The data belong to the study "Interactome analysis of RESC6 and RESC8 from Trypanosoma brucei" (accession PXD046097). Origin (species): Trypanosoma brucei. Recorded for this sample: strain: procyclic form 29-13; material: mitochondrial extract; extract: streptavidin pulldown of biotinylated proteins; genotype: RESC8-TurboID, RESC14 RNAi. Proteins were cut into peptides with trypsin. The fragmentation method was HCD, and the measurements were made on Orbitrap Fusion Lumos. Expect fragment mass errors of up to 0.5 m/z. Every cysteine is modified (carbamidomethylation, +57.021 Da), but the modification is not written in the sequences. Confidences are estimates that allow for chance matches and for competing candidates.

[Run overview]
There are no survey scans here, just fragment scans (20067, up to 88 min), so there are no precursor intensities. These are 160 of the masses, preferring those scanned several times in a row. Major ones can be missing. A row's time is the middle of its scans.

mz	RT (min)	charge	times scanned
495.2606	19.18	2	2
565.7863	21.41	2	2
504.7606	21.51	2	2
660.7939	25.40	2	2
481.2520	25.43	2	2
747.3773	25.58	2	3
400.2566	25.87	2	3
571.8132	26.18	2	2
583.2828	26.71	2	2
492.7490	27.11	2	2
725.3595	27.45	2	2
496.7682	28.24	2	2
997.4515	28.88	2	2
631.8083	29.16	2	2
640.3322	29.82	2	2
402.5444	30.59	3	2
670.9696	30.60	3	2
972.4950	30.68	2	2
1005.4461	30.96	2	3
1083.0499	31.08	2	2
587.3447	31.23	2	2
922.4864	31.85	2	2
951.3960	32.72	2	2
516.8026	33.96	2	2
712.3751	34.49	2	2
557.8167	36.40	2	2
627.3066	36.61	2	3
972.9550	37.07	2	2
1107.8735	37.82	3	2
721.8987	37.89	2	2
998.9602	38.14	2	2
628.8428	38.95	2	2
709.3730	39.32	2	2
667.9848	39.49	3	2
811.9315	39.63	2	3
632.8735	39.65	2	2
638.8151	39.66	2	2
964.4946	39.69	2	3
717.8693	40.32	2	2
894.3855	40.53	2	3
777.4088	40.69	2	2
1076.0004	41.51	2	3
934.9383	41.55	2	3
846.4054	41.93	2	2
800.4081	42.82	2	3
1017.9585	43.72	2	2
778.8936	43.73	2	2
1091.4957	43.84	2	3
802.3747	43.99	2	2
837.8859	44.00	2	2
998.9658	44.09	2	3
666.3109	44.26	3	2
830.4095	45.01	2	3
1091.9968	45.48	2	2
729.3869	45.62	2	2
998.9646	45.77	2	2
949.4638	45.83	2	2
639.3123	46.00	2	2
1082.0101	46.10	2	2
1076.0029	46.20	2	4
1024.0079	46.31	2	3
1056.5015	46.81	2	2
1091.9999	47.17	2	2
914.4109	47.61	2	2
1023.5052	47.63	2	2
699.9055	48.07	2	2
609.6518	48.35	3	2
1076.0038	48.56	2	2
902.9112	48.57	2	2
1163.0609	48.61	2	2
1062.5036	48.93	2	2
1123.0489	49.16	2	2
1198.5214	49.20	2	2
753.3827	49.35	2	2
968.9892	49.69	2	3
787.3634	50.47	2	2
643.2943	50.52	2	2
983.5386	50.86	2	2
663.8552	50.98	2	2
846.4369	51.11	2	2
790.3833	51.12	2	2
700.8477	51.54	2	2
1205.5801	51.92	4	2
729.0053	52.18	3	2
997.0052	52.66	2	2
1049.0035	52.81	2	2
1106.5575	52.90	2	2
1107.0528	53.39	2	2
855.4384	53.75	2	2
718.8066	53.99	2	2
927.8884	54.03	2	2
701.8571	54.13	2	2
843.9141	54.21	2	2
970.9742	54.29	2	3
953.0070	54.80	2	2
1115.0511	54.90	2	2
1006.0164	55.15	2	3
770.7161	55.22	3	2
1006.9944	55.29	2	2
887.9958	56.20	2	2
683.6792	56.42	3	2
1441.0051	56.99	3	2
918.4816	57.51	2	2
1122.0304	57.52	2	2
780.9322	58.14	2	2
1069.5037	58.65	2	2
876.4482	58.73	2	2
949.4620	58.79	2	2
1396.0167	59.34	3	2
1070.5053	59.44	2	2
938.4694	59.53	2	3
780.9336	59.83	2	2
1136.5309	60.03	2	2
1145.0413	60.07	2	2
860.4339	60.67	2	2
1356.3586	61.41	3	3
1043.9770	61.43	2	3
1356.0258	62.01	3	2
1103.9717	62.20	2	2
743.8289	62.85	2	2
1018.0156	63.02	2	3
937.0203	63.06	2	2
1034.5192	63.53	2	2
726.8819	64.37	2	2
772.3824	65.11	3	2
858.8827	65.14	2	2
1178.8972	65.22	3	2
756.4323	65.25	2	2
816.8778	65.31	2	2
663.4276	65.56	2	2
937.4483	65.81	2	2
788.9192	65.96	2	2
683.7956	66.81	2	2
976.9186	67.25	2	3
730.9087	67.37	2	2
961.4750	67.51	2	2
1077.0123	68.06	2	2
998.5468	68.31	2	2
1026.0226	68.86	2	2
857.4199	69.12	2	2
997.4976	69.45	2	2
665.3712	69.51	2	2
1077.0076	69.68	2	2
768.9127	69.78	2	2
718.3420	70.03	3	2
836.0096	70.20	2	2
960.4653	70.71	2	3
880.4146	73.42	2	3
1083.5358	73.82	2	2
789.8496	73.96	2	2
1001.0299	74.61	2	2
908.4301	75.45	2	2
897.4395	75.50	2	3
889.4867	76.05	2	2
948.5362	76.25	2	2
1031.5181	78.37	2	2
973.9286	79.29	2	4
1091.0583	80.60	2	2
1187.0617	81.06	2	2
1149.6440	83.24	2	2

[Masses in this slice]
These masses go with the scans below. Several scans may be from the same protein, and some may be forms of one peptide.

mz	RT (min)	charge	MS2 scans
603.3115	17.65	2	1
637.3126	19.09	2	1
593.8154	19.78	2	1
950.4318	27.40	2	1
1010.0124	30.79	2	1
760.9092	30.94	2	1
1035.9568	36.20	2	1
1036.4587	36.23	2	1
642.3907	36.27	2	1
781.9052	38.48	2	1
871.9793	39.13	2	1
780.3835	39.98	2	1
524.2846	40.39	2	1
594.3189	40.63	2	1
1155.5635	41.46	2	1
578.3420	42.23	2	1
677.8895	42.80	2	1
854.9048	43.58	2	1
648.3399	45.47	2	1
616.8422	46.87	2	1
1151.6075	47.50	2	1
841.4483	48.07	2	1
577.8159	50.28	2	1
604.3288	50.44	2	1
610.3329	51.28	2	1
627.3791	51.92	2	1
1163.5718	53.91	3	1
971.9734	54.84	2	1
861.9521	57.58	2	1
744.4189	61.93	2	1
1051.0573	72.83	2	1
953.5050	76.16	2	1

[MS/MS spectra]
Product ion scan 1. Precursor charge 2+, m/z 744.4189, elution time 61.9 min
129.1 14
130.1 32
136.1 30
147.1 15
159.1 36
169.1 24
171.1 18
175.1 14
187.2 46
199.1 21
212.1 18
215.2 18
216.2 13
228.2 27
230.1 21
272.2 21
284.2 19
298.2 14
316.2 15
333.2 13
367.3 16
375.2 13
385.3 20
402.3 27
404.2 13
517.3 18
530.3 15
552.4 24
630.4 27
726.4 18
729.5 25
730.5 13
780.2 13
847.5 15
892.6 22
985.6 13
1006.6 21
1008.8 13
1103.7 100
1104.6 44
Ranking:
- LGLTPNYVLDAVGR: 99%
From: Uncharacterized protein (Tb05.29K2.720, Q57VW0)
Fragment ions: imm Y 136.1, b2 171.1, y1 175.1, y2-NH3 215.2, b3 284.2, b4-H2O 367.3, b4 385.3, y4 402.3, y5 517.3, y10++ 552.4, y6 630.4, y7 729.5, y7 iso1 730.5, y8 892.6, y9 1006.6, y10 1103.7, y10 iso1 1104.6

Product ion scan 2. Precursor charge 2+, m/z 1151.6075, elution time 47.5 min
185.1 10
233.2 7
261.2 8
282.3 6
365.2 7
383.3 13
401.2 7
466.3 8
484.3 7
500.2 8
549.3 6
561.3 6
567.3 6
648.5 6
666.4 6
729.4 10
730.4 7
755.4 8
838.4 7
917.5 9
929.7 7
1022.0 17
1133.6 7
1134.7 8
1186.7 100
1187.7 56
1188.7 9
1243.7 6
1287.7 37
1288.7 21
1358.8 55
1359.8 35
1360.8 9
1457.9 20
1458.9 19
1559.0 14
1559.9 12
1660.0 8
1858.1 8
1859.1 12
Ranking:
- FLPSPTTTVATPATSTPATTSPR: 99%
From: Uncharacterized protein (Tb10.61.2430, Q388G8)
Fragment ions: a2 233.2, b2 261.2, y5 561.3, y7 729.4, y9 917.5, y19++ 929.7, y12 1186.7, y12 iso1 1187.7, y13 1287.7, y13 iso1 1288.7, y14 1358.8, y14 iso1 1359.8, y15 1457.9, y15 iso1 1458.9, y16 1559.0, y16 iso1 1559.9, y17 1660.0, y19 1858.1, y19 iso1 1859.1

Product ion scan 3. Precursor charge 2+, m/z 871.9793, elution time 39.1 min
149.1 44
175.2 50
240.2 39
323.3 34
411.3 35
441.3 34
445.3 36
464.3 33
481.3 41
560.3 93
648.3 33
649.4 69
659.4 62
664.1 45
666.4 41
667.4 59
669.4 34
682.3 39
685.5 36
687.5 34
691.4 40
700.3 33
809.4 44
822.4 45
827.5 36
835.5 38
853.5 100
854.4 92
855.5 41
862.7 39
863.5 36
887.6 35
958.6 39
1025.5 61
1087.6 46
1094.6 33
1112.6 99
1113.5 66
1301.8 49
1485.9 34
Ranking:
- KQALTLEAAENQANLK picked at isotope +1: 90%
From: Dynein heavy chain, putative (30J2.85, Q585U4)
Fragment ions: b2-NH3 240.2, b4 441.3, y4 445.3, y6-H2O 669.4, y6 687.5, parent-H2O++ 862.7, y8 887.6, y9 958.6, y10 1087.6, y12 1301.8, y14 1485.9

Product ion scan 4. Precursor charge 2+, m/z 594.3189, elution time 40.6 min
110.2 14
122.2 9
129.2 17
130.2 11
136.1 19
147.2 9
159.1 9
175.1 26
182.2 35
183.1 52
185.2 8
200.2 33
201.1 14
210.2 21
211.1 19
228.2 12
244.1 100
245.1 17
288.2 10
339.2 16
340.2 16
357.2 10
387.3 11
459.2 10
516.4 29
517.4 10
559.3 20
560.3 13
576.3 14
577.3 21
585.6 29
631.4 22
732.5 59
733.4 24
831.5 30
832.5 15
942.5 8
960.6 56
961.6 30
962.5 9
Ranking:
- QVEVTDEVLR: 99%
From: 40S ribosomal protein S6 (Tb10.100.0080, Q38CL9)
Fragment ions: y1 175.1, a2 200.2, b2-H2O 210.2, b2 228.2, y2 288.2, b3-H2O 339.2, b3-NH3 340.2, b3 357.2, y3 387.3, y4 516.4, y4 iso1 517.4, parent-H2O++ 585.6, y5 631.4, y6 732.5, y6 iso1 733.4, y7 831.5, y7 iso1 832.5, y8-H2O 942.5, y8 960.6, y8 iso1 961.6

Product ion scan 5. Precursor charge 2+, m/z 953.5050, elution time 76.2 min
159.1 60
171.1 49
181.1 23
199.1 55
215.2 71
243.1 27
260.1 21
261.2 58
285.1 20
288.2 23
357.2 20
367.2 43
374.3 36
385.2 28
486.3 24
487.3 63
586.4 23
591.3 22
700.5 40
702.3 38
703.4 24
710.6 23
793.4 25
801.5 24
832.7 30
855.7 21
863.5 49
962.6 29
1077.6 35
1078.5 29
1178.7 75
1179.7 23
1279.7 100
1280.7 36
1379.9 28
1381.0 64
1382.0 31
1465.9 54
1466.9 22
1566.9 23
Ranking:
- EIPTWTTDVYNVLLNK: 99%
From: Kinetoplast polyadenylation/uridylation factor 1 (10C8.390, Q587F7)
Fragment ions: imm W 159.1, a2 215.2, b2 243.1, y2 261.2, y3-NH3 357.2, y3 374.3, y4 487.3, y5 586.4, y6 700.5, a7 801.5, y14++ 832.7, y7 863.5, y8 962.6, y9 1077.6, y9 iso1 1078.5, y10 1178.7, y10 iso1 1179.7, y11 1279.7, y11 iso1 1280.7, y12 1465.9, y12 iso1 1466.9, y13 1566.9

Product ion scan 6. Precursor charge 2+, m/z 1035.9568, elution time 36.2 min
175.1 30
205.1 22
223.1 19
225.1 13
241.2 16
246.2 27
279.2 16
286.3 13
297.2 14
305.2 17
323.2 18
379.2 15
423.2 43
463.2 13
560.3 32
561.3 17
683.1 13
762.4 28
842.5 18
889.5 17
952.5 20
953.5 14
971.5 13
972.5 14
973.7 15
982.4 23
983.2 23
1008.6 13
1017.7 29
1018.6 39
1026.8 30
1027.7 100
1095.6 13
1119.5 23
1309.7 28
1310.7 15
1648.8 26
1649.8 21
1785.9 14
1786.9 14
Ranking:
- REPYSEPMEHYNDTFR: 90%
From: Fe2OG dioxygenase domain-containing protein (Tb11.01.2740, Q383I2)
Fragment ions: y1 175.1, b2 286.3, y2-NH3 305.2, y3 423.2, b9++ 560.3, b6 762.4, b7-NH3 842.5, y7 952.5, y7 iso1 953.5, b8-H2O 972.5, parent-H2O++ 1026.8, b9 1119.5, y10 1309.7, y10 iso1 1310.7, b13 1648.8, b13 iso1 1649.8, y14 1785.9, y14 iso1 1786.9

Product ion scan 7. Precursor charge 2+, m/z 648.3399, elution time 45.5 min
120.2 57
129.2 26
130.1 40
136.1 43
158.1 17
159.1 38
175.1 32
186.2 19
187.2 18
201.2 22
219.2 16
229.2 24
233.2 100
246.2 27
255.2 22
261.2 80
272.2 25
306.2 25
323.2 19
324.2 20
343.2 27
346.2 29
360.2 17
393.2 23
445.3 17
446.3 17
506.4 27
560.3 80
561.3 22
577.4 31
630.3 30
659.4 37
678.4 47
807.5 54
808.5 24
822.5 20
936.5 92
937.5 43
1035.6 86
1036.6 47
Ranking:
- LFVEETAYAPR: 99%
From: Paraflagellar rod component (25N14.185, Q586J7)
Fragment ions: imm F 120.2, imm Y 136.1, y1-NH3 158.1, y1 175.1, a2 233.2, y2-NH3 255.2, b2 261.2, y2 272.2, y3 343.2, b3 360.2, y4 506.4, y5-NH3 560.3, y5-NH3 iso1 561.3, y5 577.4, y6 678.4, y7 807.5, y7 iso1 808.5, y8 936.5, y8 iso1 937.5, y9 1035.6, y9 iso1 1036.6

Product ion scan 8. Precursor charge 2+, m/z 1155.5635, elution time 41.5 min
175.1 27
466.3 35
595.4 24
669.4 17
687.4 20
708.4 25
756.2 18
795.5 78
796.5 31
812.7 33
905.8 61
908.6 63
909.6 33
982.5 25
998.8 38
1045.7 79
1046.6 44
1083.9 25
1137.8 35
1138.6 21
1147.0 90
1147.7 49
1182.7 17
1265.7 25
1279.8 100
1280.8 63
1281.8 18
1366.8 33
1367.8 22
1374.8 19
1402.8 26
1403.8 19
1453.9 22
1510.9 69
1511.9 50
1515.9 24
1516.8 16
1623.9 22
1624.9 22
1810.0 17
Ranking:
- SGGLGEGELGSSPHHLSLEQYR: 99%
From: Fe2OG dioxygenase domain-containing protein (Tb11.01.2740, Q383I2)
Fragment ions: y1 175.1, y3 466.3, y4 595.4, b8-H2O 669.4, b8 687.4, y5 708.4, y13++ 756.2, y6 795.5, y6 iso1 796.5, y14++ 812.7, y16++ 905.8, y7 908.6, y7 iso1 909.6, y18++ 998.8, y8 1045.7, y8 iso1 1046.6, y20++ 1083.9, parent-H2O++ 1147.0, y9 1182.7, b14 1265.7, y10 1279.8, y10 iso1 1280.8, y11 1366.8, y11 iso1 1367.8, a15 1374.8, b15 1402.8, b15 iso1 1403.8, y12 1453.9, y13 1510.9, y13 iso1 1511.9, b16 1515.9, b16 iso1 1516.8, y14 1623.9, y14 iso1 1624.9, y16 1810.0

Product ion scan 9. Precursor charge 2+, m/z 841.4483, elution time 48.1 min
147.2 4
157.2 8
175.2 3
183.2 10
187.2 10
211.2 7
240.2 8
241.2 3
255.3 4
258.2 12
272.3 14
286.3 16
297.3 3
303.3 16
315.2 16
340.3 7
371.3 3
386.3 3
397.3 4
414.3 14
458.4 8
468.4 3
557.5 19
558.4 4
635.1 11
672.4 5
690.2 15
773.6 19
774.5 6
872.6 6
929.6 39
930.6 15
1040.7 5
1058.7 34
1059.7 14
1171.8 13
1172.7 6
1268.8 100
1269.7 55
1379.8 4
Ranking:
- VGEQPIEGVTDVSVPR: 99%
From: 40S ribosomal protein S6 (Tb10.100.0080, Q38CL9)
Fragment ions: y1 175.2, y2-NH3 255.3, a3 258.2, y2 272.3, b3 286.3, y3 371.3, a4 386.3, b4-NH3 397.3, b4 414.3, y4 458.4, y5 557.5, y5 iso1 558.4, y12++ 635.1, y6 672.4, y13-H2O++ 690.2, y7 773.6, y7 iso1 774.5, y8 872.6, y9 929.6, y9 iso1 930.6, y10-H2O 1040.7, y10 1058.7, y10 iso1 1059.7, y11 1171.8, y11 iso1 1172.7, y12 1268.8, y12 iso1 1269.7, y13-NH3 1379.8

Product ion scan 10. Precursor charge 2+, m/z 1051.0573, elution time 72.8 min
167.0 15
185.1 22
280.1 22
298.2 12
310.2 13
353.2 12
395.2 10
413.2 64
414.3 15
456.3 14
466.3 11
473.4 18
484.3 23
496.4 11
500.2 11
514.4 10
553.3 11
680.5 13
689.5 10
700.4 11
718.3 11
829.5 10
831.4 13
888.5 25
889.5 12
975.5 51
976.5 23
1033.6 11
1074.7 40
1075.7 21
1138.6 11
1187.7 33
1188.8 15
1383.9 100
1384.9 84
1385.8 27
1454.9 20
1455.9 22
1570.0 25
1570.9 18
Ranking:
- FSPSLDAPVIVSGGWDNLVK: 90%
From: Small ribosomal subunit protein RACK1 (P69103)
Fragment ions: y4-NH3 456.3, y4 473.4, b5-H2O 514.4, b7-H2O 700.4, b7 718.3, y7 831.4, y8 888.5, y8 iso1 889.5, y9 975.5, y9 iso1 976.5, y10 1074.7, y10 iso1 1075.7, y11 1187.7, y11 iso1 1188.8, y13 1383.9, y13 iso1 1384.9, y14 1454.9, y14 iso1 1455.9, y15 1570.0, y15 iso1 1570.9

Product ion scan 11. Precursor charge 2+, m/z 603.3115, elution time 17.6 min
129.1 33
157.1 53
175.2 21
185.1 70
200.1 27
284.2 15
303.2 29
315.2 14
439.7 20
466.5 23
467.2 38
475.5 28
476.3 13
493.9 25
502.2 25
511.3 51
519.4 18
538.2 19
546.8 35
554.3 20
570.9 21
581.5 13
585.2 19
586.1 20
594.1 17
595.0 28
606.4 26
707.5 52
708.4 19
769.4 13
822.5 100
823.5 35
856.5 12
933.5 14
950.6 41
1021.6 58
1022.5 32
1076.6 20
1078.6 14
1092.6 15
Ranking:
- LAAQDTSTDRK: 99%
From: Dynein heavy chain, putative (30J2.85, Q585U4)
Fragment ions: y1-H2O 129.1, a2 157.1, b2 185.1, y2 303.2, y9++ 511.3, y4 519.4, y10++ 546.8, y5 606.4, y6 707.5, y6 iso1 708.4, y7 822.5, y7 iso1 823.5, y8-NH3 933.5, y8 950.6, y9 1021.6, y9 iso1 1022.5, y10 1092.6

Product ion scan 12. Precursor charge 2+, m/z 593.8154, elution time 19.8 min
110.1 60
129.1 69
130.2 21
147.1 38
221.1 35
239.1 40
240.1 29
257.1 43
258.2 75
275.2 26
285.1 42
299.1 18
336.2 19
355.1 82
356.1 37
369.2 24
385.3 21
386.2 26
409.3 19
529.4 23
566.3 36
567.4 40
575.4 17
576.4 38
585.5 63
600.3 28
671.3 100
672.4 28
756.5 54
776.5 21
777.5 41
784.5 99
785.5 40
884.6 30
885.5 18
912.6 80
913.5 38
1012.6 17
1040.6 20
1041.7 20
Ranking: unknown

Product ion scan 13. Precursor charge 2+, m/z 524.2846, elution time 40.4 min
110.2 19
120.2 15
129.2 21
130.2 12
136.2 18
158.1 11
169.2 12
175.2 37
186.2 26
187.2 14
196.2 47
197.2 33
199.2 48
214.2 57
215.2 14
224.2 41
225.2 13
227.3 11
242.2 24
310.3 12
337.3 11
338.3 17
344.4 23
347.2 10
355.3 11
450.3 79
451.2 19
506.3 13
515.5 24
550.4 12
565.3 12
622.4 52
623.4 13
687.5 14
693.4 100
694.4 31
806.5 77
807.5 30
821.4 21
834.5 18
Ranking:
- QLIAGDAGFR: 99%
From: Fe2OG dioxygenase domain-containing protein (Tb11.01.2740, Q383I2)
Fragment ions: imm F 120.2, y1-NH3 158.1, y1 175.2, a2 214.2, b2-H2O 224.2, b2 242.2, b3-H2O 337.3, b3-NH3 338.3, y7++ 347.2, b3 355.3, y4 450.3, y4 iso1 451.2, parent-H2O++ 515.5, y5 565.3, y6 622.4, y6 iso1 623.4, y7 693.4, y7 iso1 694.4, y8 806.5, y8 iso1 807.5

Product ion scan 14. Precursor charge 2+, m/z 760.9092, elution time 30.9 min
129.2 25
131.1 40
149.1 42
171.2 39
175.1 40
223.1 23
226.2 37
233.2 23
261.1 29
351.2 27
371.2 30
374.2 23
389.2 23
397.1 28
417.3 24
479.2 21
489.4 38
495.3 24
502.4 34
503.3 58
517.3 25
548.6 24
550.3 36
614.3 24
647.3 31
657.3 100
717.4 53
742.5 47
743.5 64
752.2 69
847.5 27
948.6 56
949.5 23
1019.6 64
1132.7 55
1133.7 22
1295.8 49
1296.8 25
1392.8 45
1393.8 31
Ranking:
- KPYLATSGVDQSVR: 99%
From: Uncharacterized protein (30M24.175, Q586S4)
Fragment ions: y1 175.1, b2 226.2, b3-H2O 371.2, b3 389.2, y4 489.4, b4 502.4, b6-NH3 657.3, b7-H2O or y7-NH3 743.5, parent-H2O++ 752.2, y8 847.5, y9 948.6, y9 iso1 949.5, y10 1019.6, y11 1132.7, y11 iso1 1133.7, y12 1295.8, y12 iso1 1296.8, y13 1392.8, y13 iso1 1393.8

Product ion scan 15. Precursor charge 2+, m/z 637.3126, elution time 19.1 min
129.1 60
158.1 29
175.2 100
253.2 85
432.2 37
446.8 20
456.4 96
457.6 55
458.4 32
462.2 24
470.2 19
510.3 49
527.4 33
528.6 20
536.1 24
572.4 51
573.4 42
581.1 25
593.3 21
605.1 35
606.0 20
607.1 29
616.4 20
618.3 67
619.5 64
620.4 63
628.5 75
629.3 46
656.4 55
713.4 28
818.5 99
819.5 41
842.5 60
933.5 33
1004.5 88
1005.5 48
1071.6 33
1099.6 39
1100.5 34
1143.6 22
Ranking:
- LRADAEGEQER: 99%
From: Dynein heavy chain, putative (30J2.85, Q585U4)
Fragment ions: y1-NH3 158.1, y1 175.2, b2-NH3 253.2, y3 432.2, b4 456.4, b5 527.4, y10++ 581.1, y5 618.3, parent-H2O++ 628.5, b6 656.4, b7 713.4, y7 818.5, y7 iso1 819.5, b8 842.5, y8 933.5, y9 1004.5, y9 iso1 1005.5, b10 1099.6, b10 iso1 1100.5, y10-NH3 1143.6

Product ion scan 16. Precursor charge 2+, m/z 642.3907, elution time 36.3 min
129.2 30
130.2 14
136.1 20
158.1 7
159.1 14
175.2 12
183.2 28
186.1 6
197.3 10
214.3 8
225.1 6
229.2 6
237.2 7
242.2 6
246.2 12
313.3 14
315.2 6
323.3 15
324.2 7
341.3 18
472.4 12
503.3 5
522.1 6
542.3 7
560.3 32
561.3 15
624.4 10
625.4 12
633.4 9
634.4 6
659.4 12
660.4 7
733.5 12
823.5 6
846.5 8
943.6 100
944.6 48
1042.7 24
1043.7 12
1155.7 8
Ranking:
- KIVPLTTEVAGR: 98%
From: Fe2OG dioxygenase domain-containing protein (Tb11.01.2740, Q383I2)
Fragment ions: y1-NH3 158.1, y1 175.2, a2 214.3, b2-NH3 225.1, b2 242.2, a3 313.3, b3-H2O 323.3, b3 341.3, y9++ 472.4, y10++ 522.1, parent-H2O++ 633.4, y7 733.5, y8 846.5, y9 943.6, y9 iso1 944.6, y10 1042.7, y10 iso1 1043.7, y11 1155.7

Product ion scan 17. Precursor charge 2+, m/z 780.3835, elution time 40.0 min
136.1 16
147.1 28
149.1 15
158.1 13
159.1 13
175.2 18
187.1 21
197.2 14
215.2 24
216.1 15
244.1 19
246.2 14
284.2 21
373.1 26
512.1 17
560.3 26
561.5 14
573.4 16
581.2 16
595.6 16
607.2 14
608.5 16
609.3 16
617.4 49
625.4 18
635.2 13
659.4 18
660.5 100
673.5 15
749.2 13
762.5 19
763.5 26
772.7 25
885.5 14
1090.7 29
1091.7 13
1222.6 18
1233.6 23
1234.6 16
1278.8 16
Ranking:
- LTIPNHYCDDLAK: 50%
From: Uncharacterized protein (10C8.185, Q587H4), if the peptide is right
Fragment ions: imm Y 136.1, y1 147.1, a2 187.1, b2-H2O 197.2, b2 215.2, b6-NH3 659.4, y11++ 673.5

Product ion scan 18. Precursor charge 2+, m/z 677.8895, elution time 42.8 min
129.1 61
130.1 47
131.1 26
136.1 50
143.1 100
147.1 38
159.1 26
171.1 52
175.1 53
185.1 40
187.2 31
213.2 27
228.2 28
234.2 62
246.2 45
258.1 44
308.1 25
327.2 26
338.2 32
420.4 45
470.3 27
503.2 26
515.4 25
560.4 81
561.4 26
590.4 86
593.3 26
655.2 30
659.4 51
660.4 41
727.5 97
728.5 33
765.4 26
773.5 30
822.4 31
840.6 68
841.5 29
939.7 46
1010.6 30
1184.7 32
Ranking:
- GLSSAVIHGISVSK: 99%
From: Dolichol-phosphate mannosyltransferase subunit 1 (Q26732)
Fragment ions: y1-H2O 129.1, a2 143.1, y1 147.1, b2 171.1, y2 234.2, b3 258.1, b4-H2O 327.2, y4 420.4, y9++ 470.3, b6 515.4, y6 590.4, y12++ 593.3, y7 727.5, y7 iso1 728.5, b8 765.4, b9 822.4, y8 840.6, y8 iso1 841.5, y9 939.7, y10 1010.6, y12 1184.7

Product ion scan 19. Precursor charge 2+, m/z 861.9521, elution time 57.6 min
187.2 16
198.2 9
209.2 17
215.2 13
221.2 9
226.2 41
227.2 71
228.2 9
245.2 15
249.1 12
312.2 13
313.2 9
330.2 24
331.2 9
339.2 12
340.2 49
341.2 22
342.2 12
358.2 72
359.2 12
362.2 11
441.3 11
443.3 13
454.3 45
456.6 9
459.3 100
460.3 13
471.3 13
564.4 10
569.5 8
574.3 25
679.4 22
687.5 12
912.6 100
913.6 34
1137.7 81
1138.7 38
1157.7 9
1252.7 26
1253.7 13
Ranking:
- [Acetyl]-TTLLDPQPQIDPSQK: 99%
From: Mitochondrial import inner membrane translocase subunit TIM22 (Tb11.01.4870, Q382K7)
Fragment ions: b2-H2O 227.2, b2 245.2, a3 330.2, b3-H2O 340.2, b3 358.2, b3 iso1 359.2, y3 362.2, y4-H2O 441.3, a4 443.3, y4 459.3, y4 iso1 460.3, b4 471.3, y10++ 569.5, y5 574.3, y6 687.5, y8 912.6, y8 iso1 913.6, y10 1137.7, y10 iso1 1138.7, y11 1252.7, y11 iso1 1253.7

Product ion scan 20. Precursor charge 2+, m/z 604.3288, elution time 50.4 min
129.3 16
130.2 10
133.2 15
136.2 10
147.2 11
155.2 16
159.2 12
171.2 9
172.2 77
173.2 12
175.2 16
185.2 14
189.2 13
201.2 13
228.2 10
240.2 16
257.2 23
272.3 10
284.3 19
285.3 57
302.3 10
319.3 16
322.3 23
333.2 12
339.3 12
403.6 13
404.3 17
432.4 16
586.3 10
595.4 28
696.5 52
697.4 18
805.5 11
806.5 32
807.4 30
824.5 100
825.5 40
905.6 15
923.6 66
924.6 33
Ranking:
- GNIVQTYLSGR: 99%
From: Short-chain dehydrogenase, putative (Tb08.11J15.120, Q57YP3)
Fragment ions: imm Y 136.2, b2-NH3 155.2, b2 172.2, y1 175.2, a3 257.2, b3 285.3, y3-NH3 302.3, y3 319.3, y4 432.4, y6 696.5, y6 iso1 697.4, y7 824.5, y7 iso1 825.5, y8-H2O 905.6, y8 923.6, y8 iso1 924.6

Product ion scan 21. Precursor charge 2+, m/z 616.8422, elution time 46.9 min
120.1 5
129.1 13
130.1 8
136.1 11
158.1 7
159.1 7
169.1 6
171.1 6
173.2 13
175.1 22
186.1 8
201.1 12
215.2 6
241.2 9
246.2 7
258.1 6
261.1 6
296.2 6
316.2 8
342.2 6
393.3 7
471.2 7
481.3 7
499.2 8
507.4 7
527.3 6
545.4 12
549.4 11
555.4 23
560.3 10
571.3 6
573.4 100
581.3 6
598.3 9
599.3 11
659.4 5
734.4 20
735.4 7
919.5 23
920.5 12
Ranking:
- LSLGQGQGVFAR: 99%
From: Dynein heavy chain, putative (30J2.85, Q585U4)
Fragment ions: imm F 120.1, y1-NH3 158.1, a2 173.2, y1 175.1, b2 201.1, y2 246.2, b3-H2O 296.2, y3 393.3, b5-H2O 481.3, b5 499.2, y5 549.4, y11++ 560.3, y6-H2O 659.4, y7 734.4, y7 iso1 735.4, y9 919.5, y9 iso1 920.5

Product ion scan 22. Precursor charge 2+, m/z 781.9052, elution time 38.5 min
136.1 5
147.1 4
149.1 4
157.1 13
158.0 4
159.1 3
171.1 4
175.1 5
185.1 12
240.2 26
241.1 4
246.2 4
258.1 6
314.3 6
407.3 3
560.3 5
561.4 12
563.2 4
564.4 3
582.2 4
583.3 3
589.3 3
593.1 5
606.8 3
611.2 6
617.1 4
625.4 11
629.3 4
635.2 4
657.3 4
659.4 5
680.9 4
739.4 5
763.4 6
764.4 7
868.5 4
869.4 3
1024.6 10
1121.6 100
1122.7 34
Ranking:
- ALEKPGVEFVCGTR: 99%
From: Dolichol-phosphate mannosyltransferase subunit 1 (Q26732)
Fragment ions: a2 or y1-H2O 157.1, y1 175.1, b2 185.1, y2-H2O 258.1, b3 314.3, y10++ 561.4, y11++ 625.4, y6 739.4, y7 868.5, y9 1024.6, y10 1121.6, y10 iso1 1122.7

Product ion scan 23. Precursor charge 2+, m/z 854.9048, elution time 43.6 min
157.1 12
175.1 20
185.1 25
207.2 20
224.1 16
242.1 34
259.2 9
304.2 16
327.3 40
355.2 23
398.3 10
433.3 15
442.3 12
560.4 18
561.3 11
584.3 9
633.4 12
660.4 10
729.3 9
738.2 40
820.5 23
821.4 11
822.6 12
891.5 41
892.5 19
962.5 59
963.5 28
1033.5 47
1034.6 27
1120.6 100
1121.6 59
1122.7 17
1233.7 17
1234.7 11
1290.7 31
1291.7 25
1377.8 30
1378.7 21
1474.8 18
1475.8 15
Ranking:
- YAPSGLSAAACNIEER: 99%
From: Short-chain dehydrogenase, putative (Tb08.11J15.120, Q57YP3)
Fragment ions: y1-H2O 157.1, y1 175.1, a2 207.2, y2 or a3 304.2, y3 433.3, y5 660.4, y14++ 738.2, y6 820.5, y6 iso1 821.4, y7 891.5, y7 iso1 892.5, y8 962.5, y8 iso1 963.5, y9 1033.5, y9 iso1 1034.6, y10 1120.6, y10 iso1 1121.6, y11 1233.7, y11 iso1 1234.7, y12 1290.7, y12 iso1 1291.7, y13 1377.8, y13 iso1 1378.7, y14 1474.8, y14 iso1 1475.8

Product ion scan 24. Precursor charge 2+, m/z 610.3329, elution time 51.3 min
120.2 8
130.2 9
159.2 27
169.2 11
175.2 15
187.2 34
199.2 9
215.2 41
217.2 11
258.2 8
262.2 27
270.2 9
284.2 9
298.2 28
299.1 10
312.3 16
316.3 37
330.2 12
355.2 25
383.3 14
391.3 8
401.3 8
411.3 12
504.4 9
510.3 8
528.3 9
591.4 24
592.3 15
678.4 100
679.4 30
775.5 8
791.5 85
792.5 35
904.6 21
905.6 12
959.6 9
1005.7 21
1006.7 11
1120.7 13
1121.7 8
Ranking:
- VDTLLSSIESR: 99%
From: Kinetoplast polyadenylation/uridylation factor 1 (10C8.390, Q587F7)
Fragment ions: y1 175.2, a2 187.2, b2 215.2, y2 262.2, b3-H2O 298.2, b3 316.3, y3 391.3, a4 401.3, b4-H2O 411.3, y4 504.4, y5 591.4, y6 678.4, y6 iso1 679.4, y7 791.5, y7 iso1 792.5, y8 904.6, y8 iso1 905.6, y9 1005.7, y9 iso1 1006.7, y10 1120.7, y10 iso1 1121.7

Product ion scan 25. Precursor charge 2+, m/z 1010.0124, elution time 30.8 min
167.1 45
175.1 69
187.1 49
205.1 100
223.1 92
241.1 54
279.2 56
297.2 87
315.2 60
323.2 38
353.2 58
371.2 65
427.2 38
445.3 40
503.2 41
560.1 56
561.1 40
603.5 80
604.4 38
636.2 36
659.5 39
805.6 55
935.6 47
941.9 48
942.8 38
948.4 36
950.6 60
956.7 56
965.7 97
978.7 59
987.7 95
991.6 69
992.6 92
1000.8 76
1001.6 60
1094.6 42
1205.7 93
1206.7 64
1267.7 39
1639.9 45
Ranking: no confident match

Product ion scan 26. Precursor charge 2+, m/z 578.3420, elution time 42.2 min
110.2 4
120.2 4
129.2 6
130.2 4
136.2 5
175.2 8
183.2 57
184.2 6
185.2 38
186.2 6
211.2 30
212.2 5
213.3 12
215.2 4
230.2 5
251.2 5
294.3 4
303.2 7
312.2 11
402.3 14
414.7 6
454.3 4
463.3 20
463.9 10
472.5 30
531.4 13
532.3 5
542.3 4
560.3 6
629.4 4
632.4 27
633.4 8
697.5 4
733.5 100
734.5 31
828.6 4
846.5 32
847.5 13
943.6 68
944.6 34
Relative to scan 16, this peptide measures about 128.10 Da lighter. Recurring here: scan 16's y1, y7, y8, y9 and y9++. Moved by the same mass: scan 16's b3 to 213.3 (b2 here).
Ranking:
- IVPLTTEVAGR: 99%
From: Fe2OG dioxygenase domain-containing protein (Tb11.01.2740, Q383I2)
Fragment ions: y1 175.2, a2 185.2, b2 213.3, y2-NH3 215.2, y3 303.2, y4 402.3, y9-H2O++ 463.3, y9++ 472.5, y5 531.4, y5 iso1 532.3, y6 632.4, y6 iso1 633.4, y7 733.5, y7 iso1 734.5, y8-H2O 828.6, y8 846.5, y8 iso1 847.5, y9 943.6, y9 iso1 944.6

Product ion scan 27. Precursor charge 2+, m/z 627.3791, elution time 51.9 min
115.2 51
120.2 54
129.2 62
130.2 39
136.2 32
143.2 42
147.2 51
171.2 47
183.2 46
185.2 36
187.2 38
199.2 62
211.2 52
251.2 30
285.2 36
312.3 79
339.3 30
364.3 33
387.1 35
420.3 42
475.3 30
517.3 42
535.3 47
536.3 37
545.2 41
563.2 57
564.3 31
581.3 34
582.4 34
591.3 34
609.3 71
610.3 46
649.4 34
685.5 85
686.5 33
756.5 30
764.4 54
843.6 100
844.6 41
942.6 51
Ranking:
- TPLVSAPLGALSK: 99%
From: MORN repeat-containing protein 3 (Tb10.61.2100, Q388E6)
Fragment ions: y1-H2O 129.2, y1 147.2, a2 171.2, b2 199.2, b3 312.3, y5 475.3, y7 685.5, y7 iso1 686.5, y8 756.5, y9 843.6, y9 iso1 844.6, y10 942.6

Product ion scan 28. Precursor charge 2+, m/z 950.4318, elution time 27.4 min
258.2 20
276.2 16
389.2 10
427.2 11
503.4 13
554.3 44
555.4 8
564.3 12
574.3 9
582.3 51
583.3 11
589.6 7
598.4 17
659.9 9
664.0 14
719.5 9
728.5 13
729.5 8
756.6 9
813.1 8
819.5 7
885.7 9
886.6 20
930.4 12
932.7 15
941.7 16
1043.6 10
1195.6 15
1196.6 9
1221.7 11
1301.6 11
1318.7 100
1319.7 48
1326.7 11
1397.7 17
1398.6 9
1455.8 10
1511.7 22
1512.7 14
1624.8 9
Ranking:
- SAAGSAHPGTDENMANIEK: 99%
From: Fe2OG dioxygenase domain-containing protein (Tb11.01.2740, Q383I2)
Fragment ions: y2-H2O 258.2, y2 276.2, y3 389.2, b6-H2O 427.2, y4 503.4, a7 554.3, b7-H2O 564.3, y5 574.3, b7 582.3, b7 iso1 583.3, b13-H2O++ 589.6, b13++ 598.4, y12++ 659.9, b14++ 664.0, y13-H2O++ 719.5, y13++ 728.5, b16++ 756.6, b17++ 813.1, y8-H2O 930.4, parent-H2O++ 941.7, b13 1195.6, b13 iso1 1196.6, y11 1221.7, y12-NH3 1301.6, y12 1318.7, y12 iso1 1319.7, b14 1326.7, b15 1397.7, b15 iso1 1398.6, y13 1455.8, b16 1511.7, b16 iso1 1512.7, b17 1624.8

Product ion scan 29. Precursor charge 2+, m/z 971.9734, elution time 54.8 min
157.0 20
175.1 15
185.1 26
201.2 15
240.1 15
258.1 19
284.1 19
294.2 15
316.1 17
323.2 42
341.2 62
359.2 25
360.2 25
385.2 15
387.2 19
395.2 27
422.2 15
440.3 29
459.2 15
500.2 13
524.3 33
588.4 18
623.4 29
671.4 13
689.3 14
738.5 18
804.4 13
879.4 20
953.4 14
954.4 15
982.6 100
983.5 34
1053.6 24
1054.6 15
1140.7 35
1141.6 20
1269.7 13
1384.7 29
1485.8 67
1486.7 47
Ranking:
- GVTTVTDESAPFDVETFK: 99%
From: EF-hand domain-containing protein (Tb07.26A24.220, Q57XA3)
Fragment ions: b2 157.0, b3-H2O 240.1, b3 258.1, y2 294.2, b4-H2O 341.2, b4 359.2, y3 395.2, b5-H2O 440.3, y4 524.3, y5 623.4, y6 738.5, y8 982.6, y8 iso1 983.5, y9 1053.6, y9 iso1 1054.6, y10 1140.7, y10 iso1 1141.6, y11 1269.7, y12 1384.7, y13 1485.8, y13 iso1 1486.7

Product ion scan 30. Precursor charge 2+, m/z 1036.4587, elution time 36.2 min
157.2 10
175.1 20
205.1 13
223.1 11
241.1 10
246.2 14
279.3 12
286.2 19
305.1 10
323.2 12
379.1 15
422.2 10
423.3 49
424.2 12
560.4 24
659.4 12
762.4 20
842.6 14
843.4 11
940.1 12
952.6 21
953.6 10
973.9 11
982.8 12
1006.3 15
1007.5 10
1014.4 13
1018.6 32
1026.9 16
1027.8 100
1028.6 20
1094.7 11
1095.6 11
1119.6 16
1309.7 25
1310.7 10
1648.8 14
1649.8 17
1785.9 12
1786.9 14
Ranking:
- REPYSEPMEHYNDTFR picked at isotope +1: 85%
From: Fe2OG dioxygenase domain-containing protein (Tb11.01.2740, Q383I2)
Fragment ions: y1-H2O 157.2, y1 175.1, b2 286.2, y2-NH3 305.1, y3 423.3, y3 iso1 424.2, b9++ 560.4, b6 762.4, b7-NH3 842.6, y7 952.6, y7 iso1 953.6, parent-H2O++ 1026.9, parent-NH3++ 1027.8, b9 1119.6, y10 1309.7, y10 iso1 1310.7, b13 1648.8, b13 iso1 1649.8, y14 1785.9, y14 iso1 1786.9

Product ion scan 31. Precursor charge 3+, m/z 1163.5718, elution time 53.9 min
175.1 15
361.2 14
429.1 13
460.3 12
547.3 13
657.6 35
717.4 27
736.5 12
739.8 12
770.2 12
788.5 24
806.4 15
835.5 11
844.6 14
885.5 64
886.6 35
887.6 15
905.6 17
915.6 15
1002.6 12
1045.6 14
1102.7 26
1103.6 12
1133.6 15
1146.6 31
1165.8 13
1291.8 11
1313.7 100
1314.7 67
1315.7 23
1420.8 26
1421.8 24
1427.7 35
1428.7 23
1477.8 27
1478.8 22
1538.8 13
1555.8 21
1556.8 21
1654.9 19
Ranking:
- TTTSRPVTASMGTEGPLFVQNPNGCPAGAEVWR: 99%
From: Uncharacterized protein (10C8.185, Q587H4)
Fragment ions: y1 or a2 175.1, y2 361.2, y3 460.3, b5 547.3, y12++ 657.6, y6 717.4, b15++ 739.8, y7 788.5, b17-H2O++ 835.5, b8 or b17++ 844.6, y8 885.5, y8 iso1 886.6, b9 915.6, b10 1002.6, y9 1045.6, y10 1102.7, y10 iso1 1103.6, b11 1133.6, b13 1291.8, y12 1313.7, y12 iso1 1314.7, b14 1420.8, b14 iso1 1421.8, y13 1427.7, y13 iso1 1428.7, b15 1477.8, b15 iso1 1478.8, y14-NH3 1538.8, y14 1555.8, y14 iso1 1556.8, y15 1654.9

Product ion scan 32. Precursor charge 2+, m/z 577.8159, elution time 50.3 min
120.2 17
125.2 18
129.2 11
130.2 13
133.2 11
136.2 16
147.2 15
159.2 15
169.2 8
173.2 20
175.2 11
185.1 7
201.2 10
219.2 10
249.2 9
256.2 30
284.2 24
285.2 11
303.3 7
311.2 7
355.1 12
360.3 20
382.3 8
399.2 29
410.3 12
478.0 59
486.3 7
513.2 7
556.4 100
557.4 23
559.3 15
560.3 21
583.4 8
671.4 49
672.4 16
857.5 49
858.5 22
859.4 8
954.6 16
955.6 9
Ranking:
- LSPWDPVGGVK: 99%
From: Fe2OG dioxygenase domain-containing protein (Tb11.01.2740, Q383I2)
Fragment ions: y1-H2O 129.2, y1-NH3 130.2, y1 147.2, imm W 159.2, a2 173.2, b2 201.2, y3 303.3, y4 360.3, y9++ 478.0, y6 556.4, y6 iso1 557.4, y7 671.4, y7 iso1 672.4, y8 857.5, y8 iso1 858.5, y9 954.6, y9 iso1 955.6

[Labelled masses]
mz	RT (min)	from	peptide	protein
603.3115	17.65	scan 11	LAAQDTSTDRK	30J2.85
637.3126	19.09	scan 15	LRADAEGEQER	30J2.85
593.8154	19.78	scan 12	unlabelled	-
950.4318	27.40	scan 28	SAAGSAHPGTDENMANIEK	Fe2OG dioxygenase domain-containing protein (Q383I2)
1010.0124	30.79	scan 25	unlabelled	-
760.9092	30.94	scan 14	KPYLATSGVDQSVR	30M24.175
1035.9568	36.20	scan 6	REPYSEPMEHYNDTFR	Fe2OG dioxygenase domain-containing protein (Q383I2)
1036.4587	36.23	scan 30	REPYSEPMEHYNDTFR picked at isotope +1	Fe2OG dioxygenase domain-containing protein (Q383I2)
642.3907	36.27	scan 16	KIVPLTTEVAGR	Fe2OG dioxygenase domain-containing protein (Q383I2)
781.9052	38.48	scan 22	ALEKPGVEFVCGTR	Dolichol-phosphate mannosyltransferase subunit 1 (Q26732)
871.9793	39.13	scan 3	KQALTLEAAENQANLK picked at isotope +1	30J2.85
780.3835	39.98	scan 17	LTIPNHYCDDLAK (uncertain)	10C8.185, if the peptide is right
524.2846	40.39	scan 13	QLIAGDAGFR	Fe2OG dioxygenase domain-containing protein (Q383I2)
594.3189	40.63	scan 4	QVEVTDEVLR	40S ribosomal protein S6 (Q38CL9)
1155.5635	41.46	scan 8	SGGLGEGELGSSPHHLSLEQYR	Fe2OG dioxygenase domain-containing protein (Q383I2)
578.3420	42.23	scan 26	IVPLTTEVAGR	Fe2OG dioxygenase domain-containing protein (Q383I2)
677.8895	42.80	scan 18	GLSSAVIHGISVSK	Dolichol-phosphate mannosyltransferase subunit 1 (Q26732)
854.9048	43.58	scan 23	YAPSGLSAAACNIEER	Tb08.11J15.120
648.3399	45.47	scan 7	LFVEETAYAPR	25N14.185
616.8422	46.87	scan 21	LSLGQGQGVFAR	30J2.85
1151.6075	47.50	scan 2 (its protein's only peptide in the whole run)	FLPSPTTTVATPATSTPATTSPR	Uncharacterized protein (Q388G8) (rests on one peptide)
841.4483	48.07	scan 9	VGEQPIEGVTDVSVPR	40S ribosomal protein S6 (Q38CL9)
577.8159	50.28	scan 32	LSPWDPVGGVK	Fe2OG dioxygenase domain-containing protein (Q383I2)
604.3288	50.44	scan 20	GNIVQTYLSGR	Tb08.11J15.120
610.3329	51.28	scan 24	VDTLLSSIESR	10C8.390
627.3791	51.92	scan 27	TPLVSAPLGALSK	MORN repeat-containing protein 3 (Q388E6)
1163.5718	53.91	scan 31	TTTSRPVTASMGTEGPLFVQNPNGCPAGAEVWR	10C8.185
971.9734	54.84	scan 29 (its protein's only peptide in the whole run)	GVTTVTDESAPFDVETFK	Tb07.26A24.220 (rests on one peptide)
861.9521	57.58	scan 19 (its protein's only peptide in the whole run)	[Acetyl]-TTLLDPQPQIDPSQK	Mitochondrial import inner membrane translocase subunit TIM22 (Q382K7) (rests on one peptide)
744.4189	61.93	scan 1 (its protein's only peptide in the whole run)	LGLTPNYVLDAVGR	Tb05.29K2.720 (rests on one peptide)
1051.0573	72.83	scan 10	FSPSLDAPVIVSGGWDNLVK	Small ribosomal subunit protein RACK1 (P69103)
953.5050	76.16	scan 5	EIPTWTTDVYNVLLNK	10C8.390

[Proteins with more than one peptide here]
- Scans 3, 11, 15 and 21: 4 peptides of Dynein heavy chain, putative (30J2.85, Q585U4). These scans cover residues 557-567, 1913-1923, 3346-3361 and 3675-3686 of its 4246 residues.
- Scans 4 and 9: 2 peptides of 40S ribosomal protein S6 (Tb10.100.0080, Q38CL9). These scans cover residues 15-24 and 119-134 of its 250 residues.
- Scans 5 and 24: 2 peptides of Kinetoplast polyadenylation/uridylation factor 1 (10C8.390, Q587F7). These scans cover residues 341-351 and 565-580 of its 1003 residues.
- Scans 6, 8, 13, 16, 26, 28, 30 and 32: 7 peptides of Fe2OG dioxygenase domain-containing protein (Tb11.01.2740, Q383I2). These scans cover residues 205-215, 254-275, 405-420, 460-471, 561-579 and 600-609 of its 650 residues.
- Scans 18 and 22: 2 peptides of Dolichol-phosphate mannosyltransferase subunit 1 (Q26732). These scans cover residues 75-88 and 112-125 of its 267 residues.
- Scans 20 and 23: 2 peptides of Short-chain dehydrogenase, putative (Tb08.11J15.120, Q57YP3). These scans cover residues 289-299 and 464-479 of its 498 residues.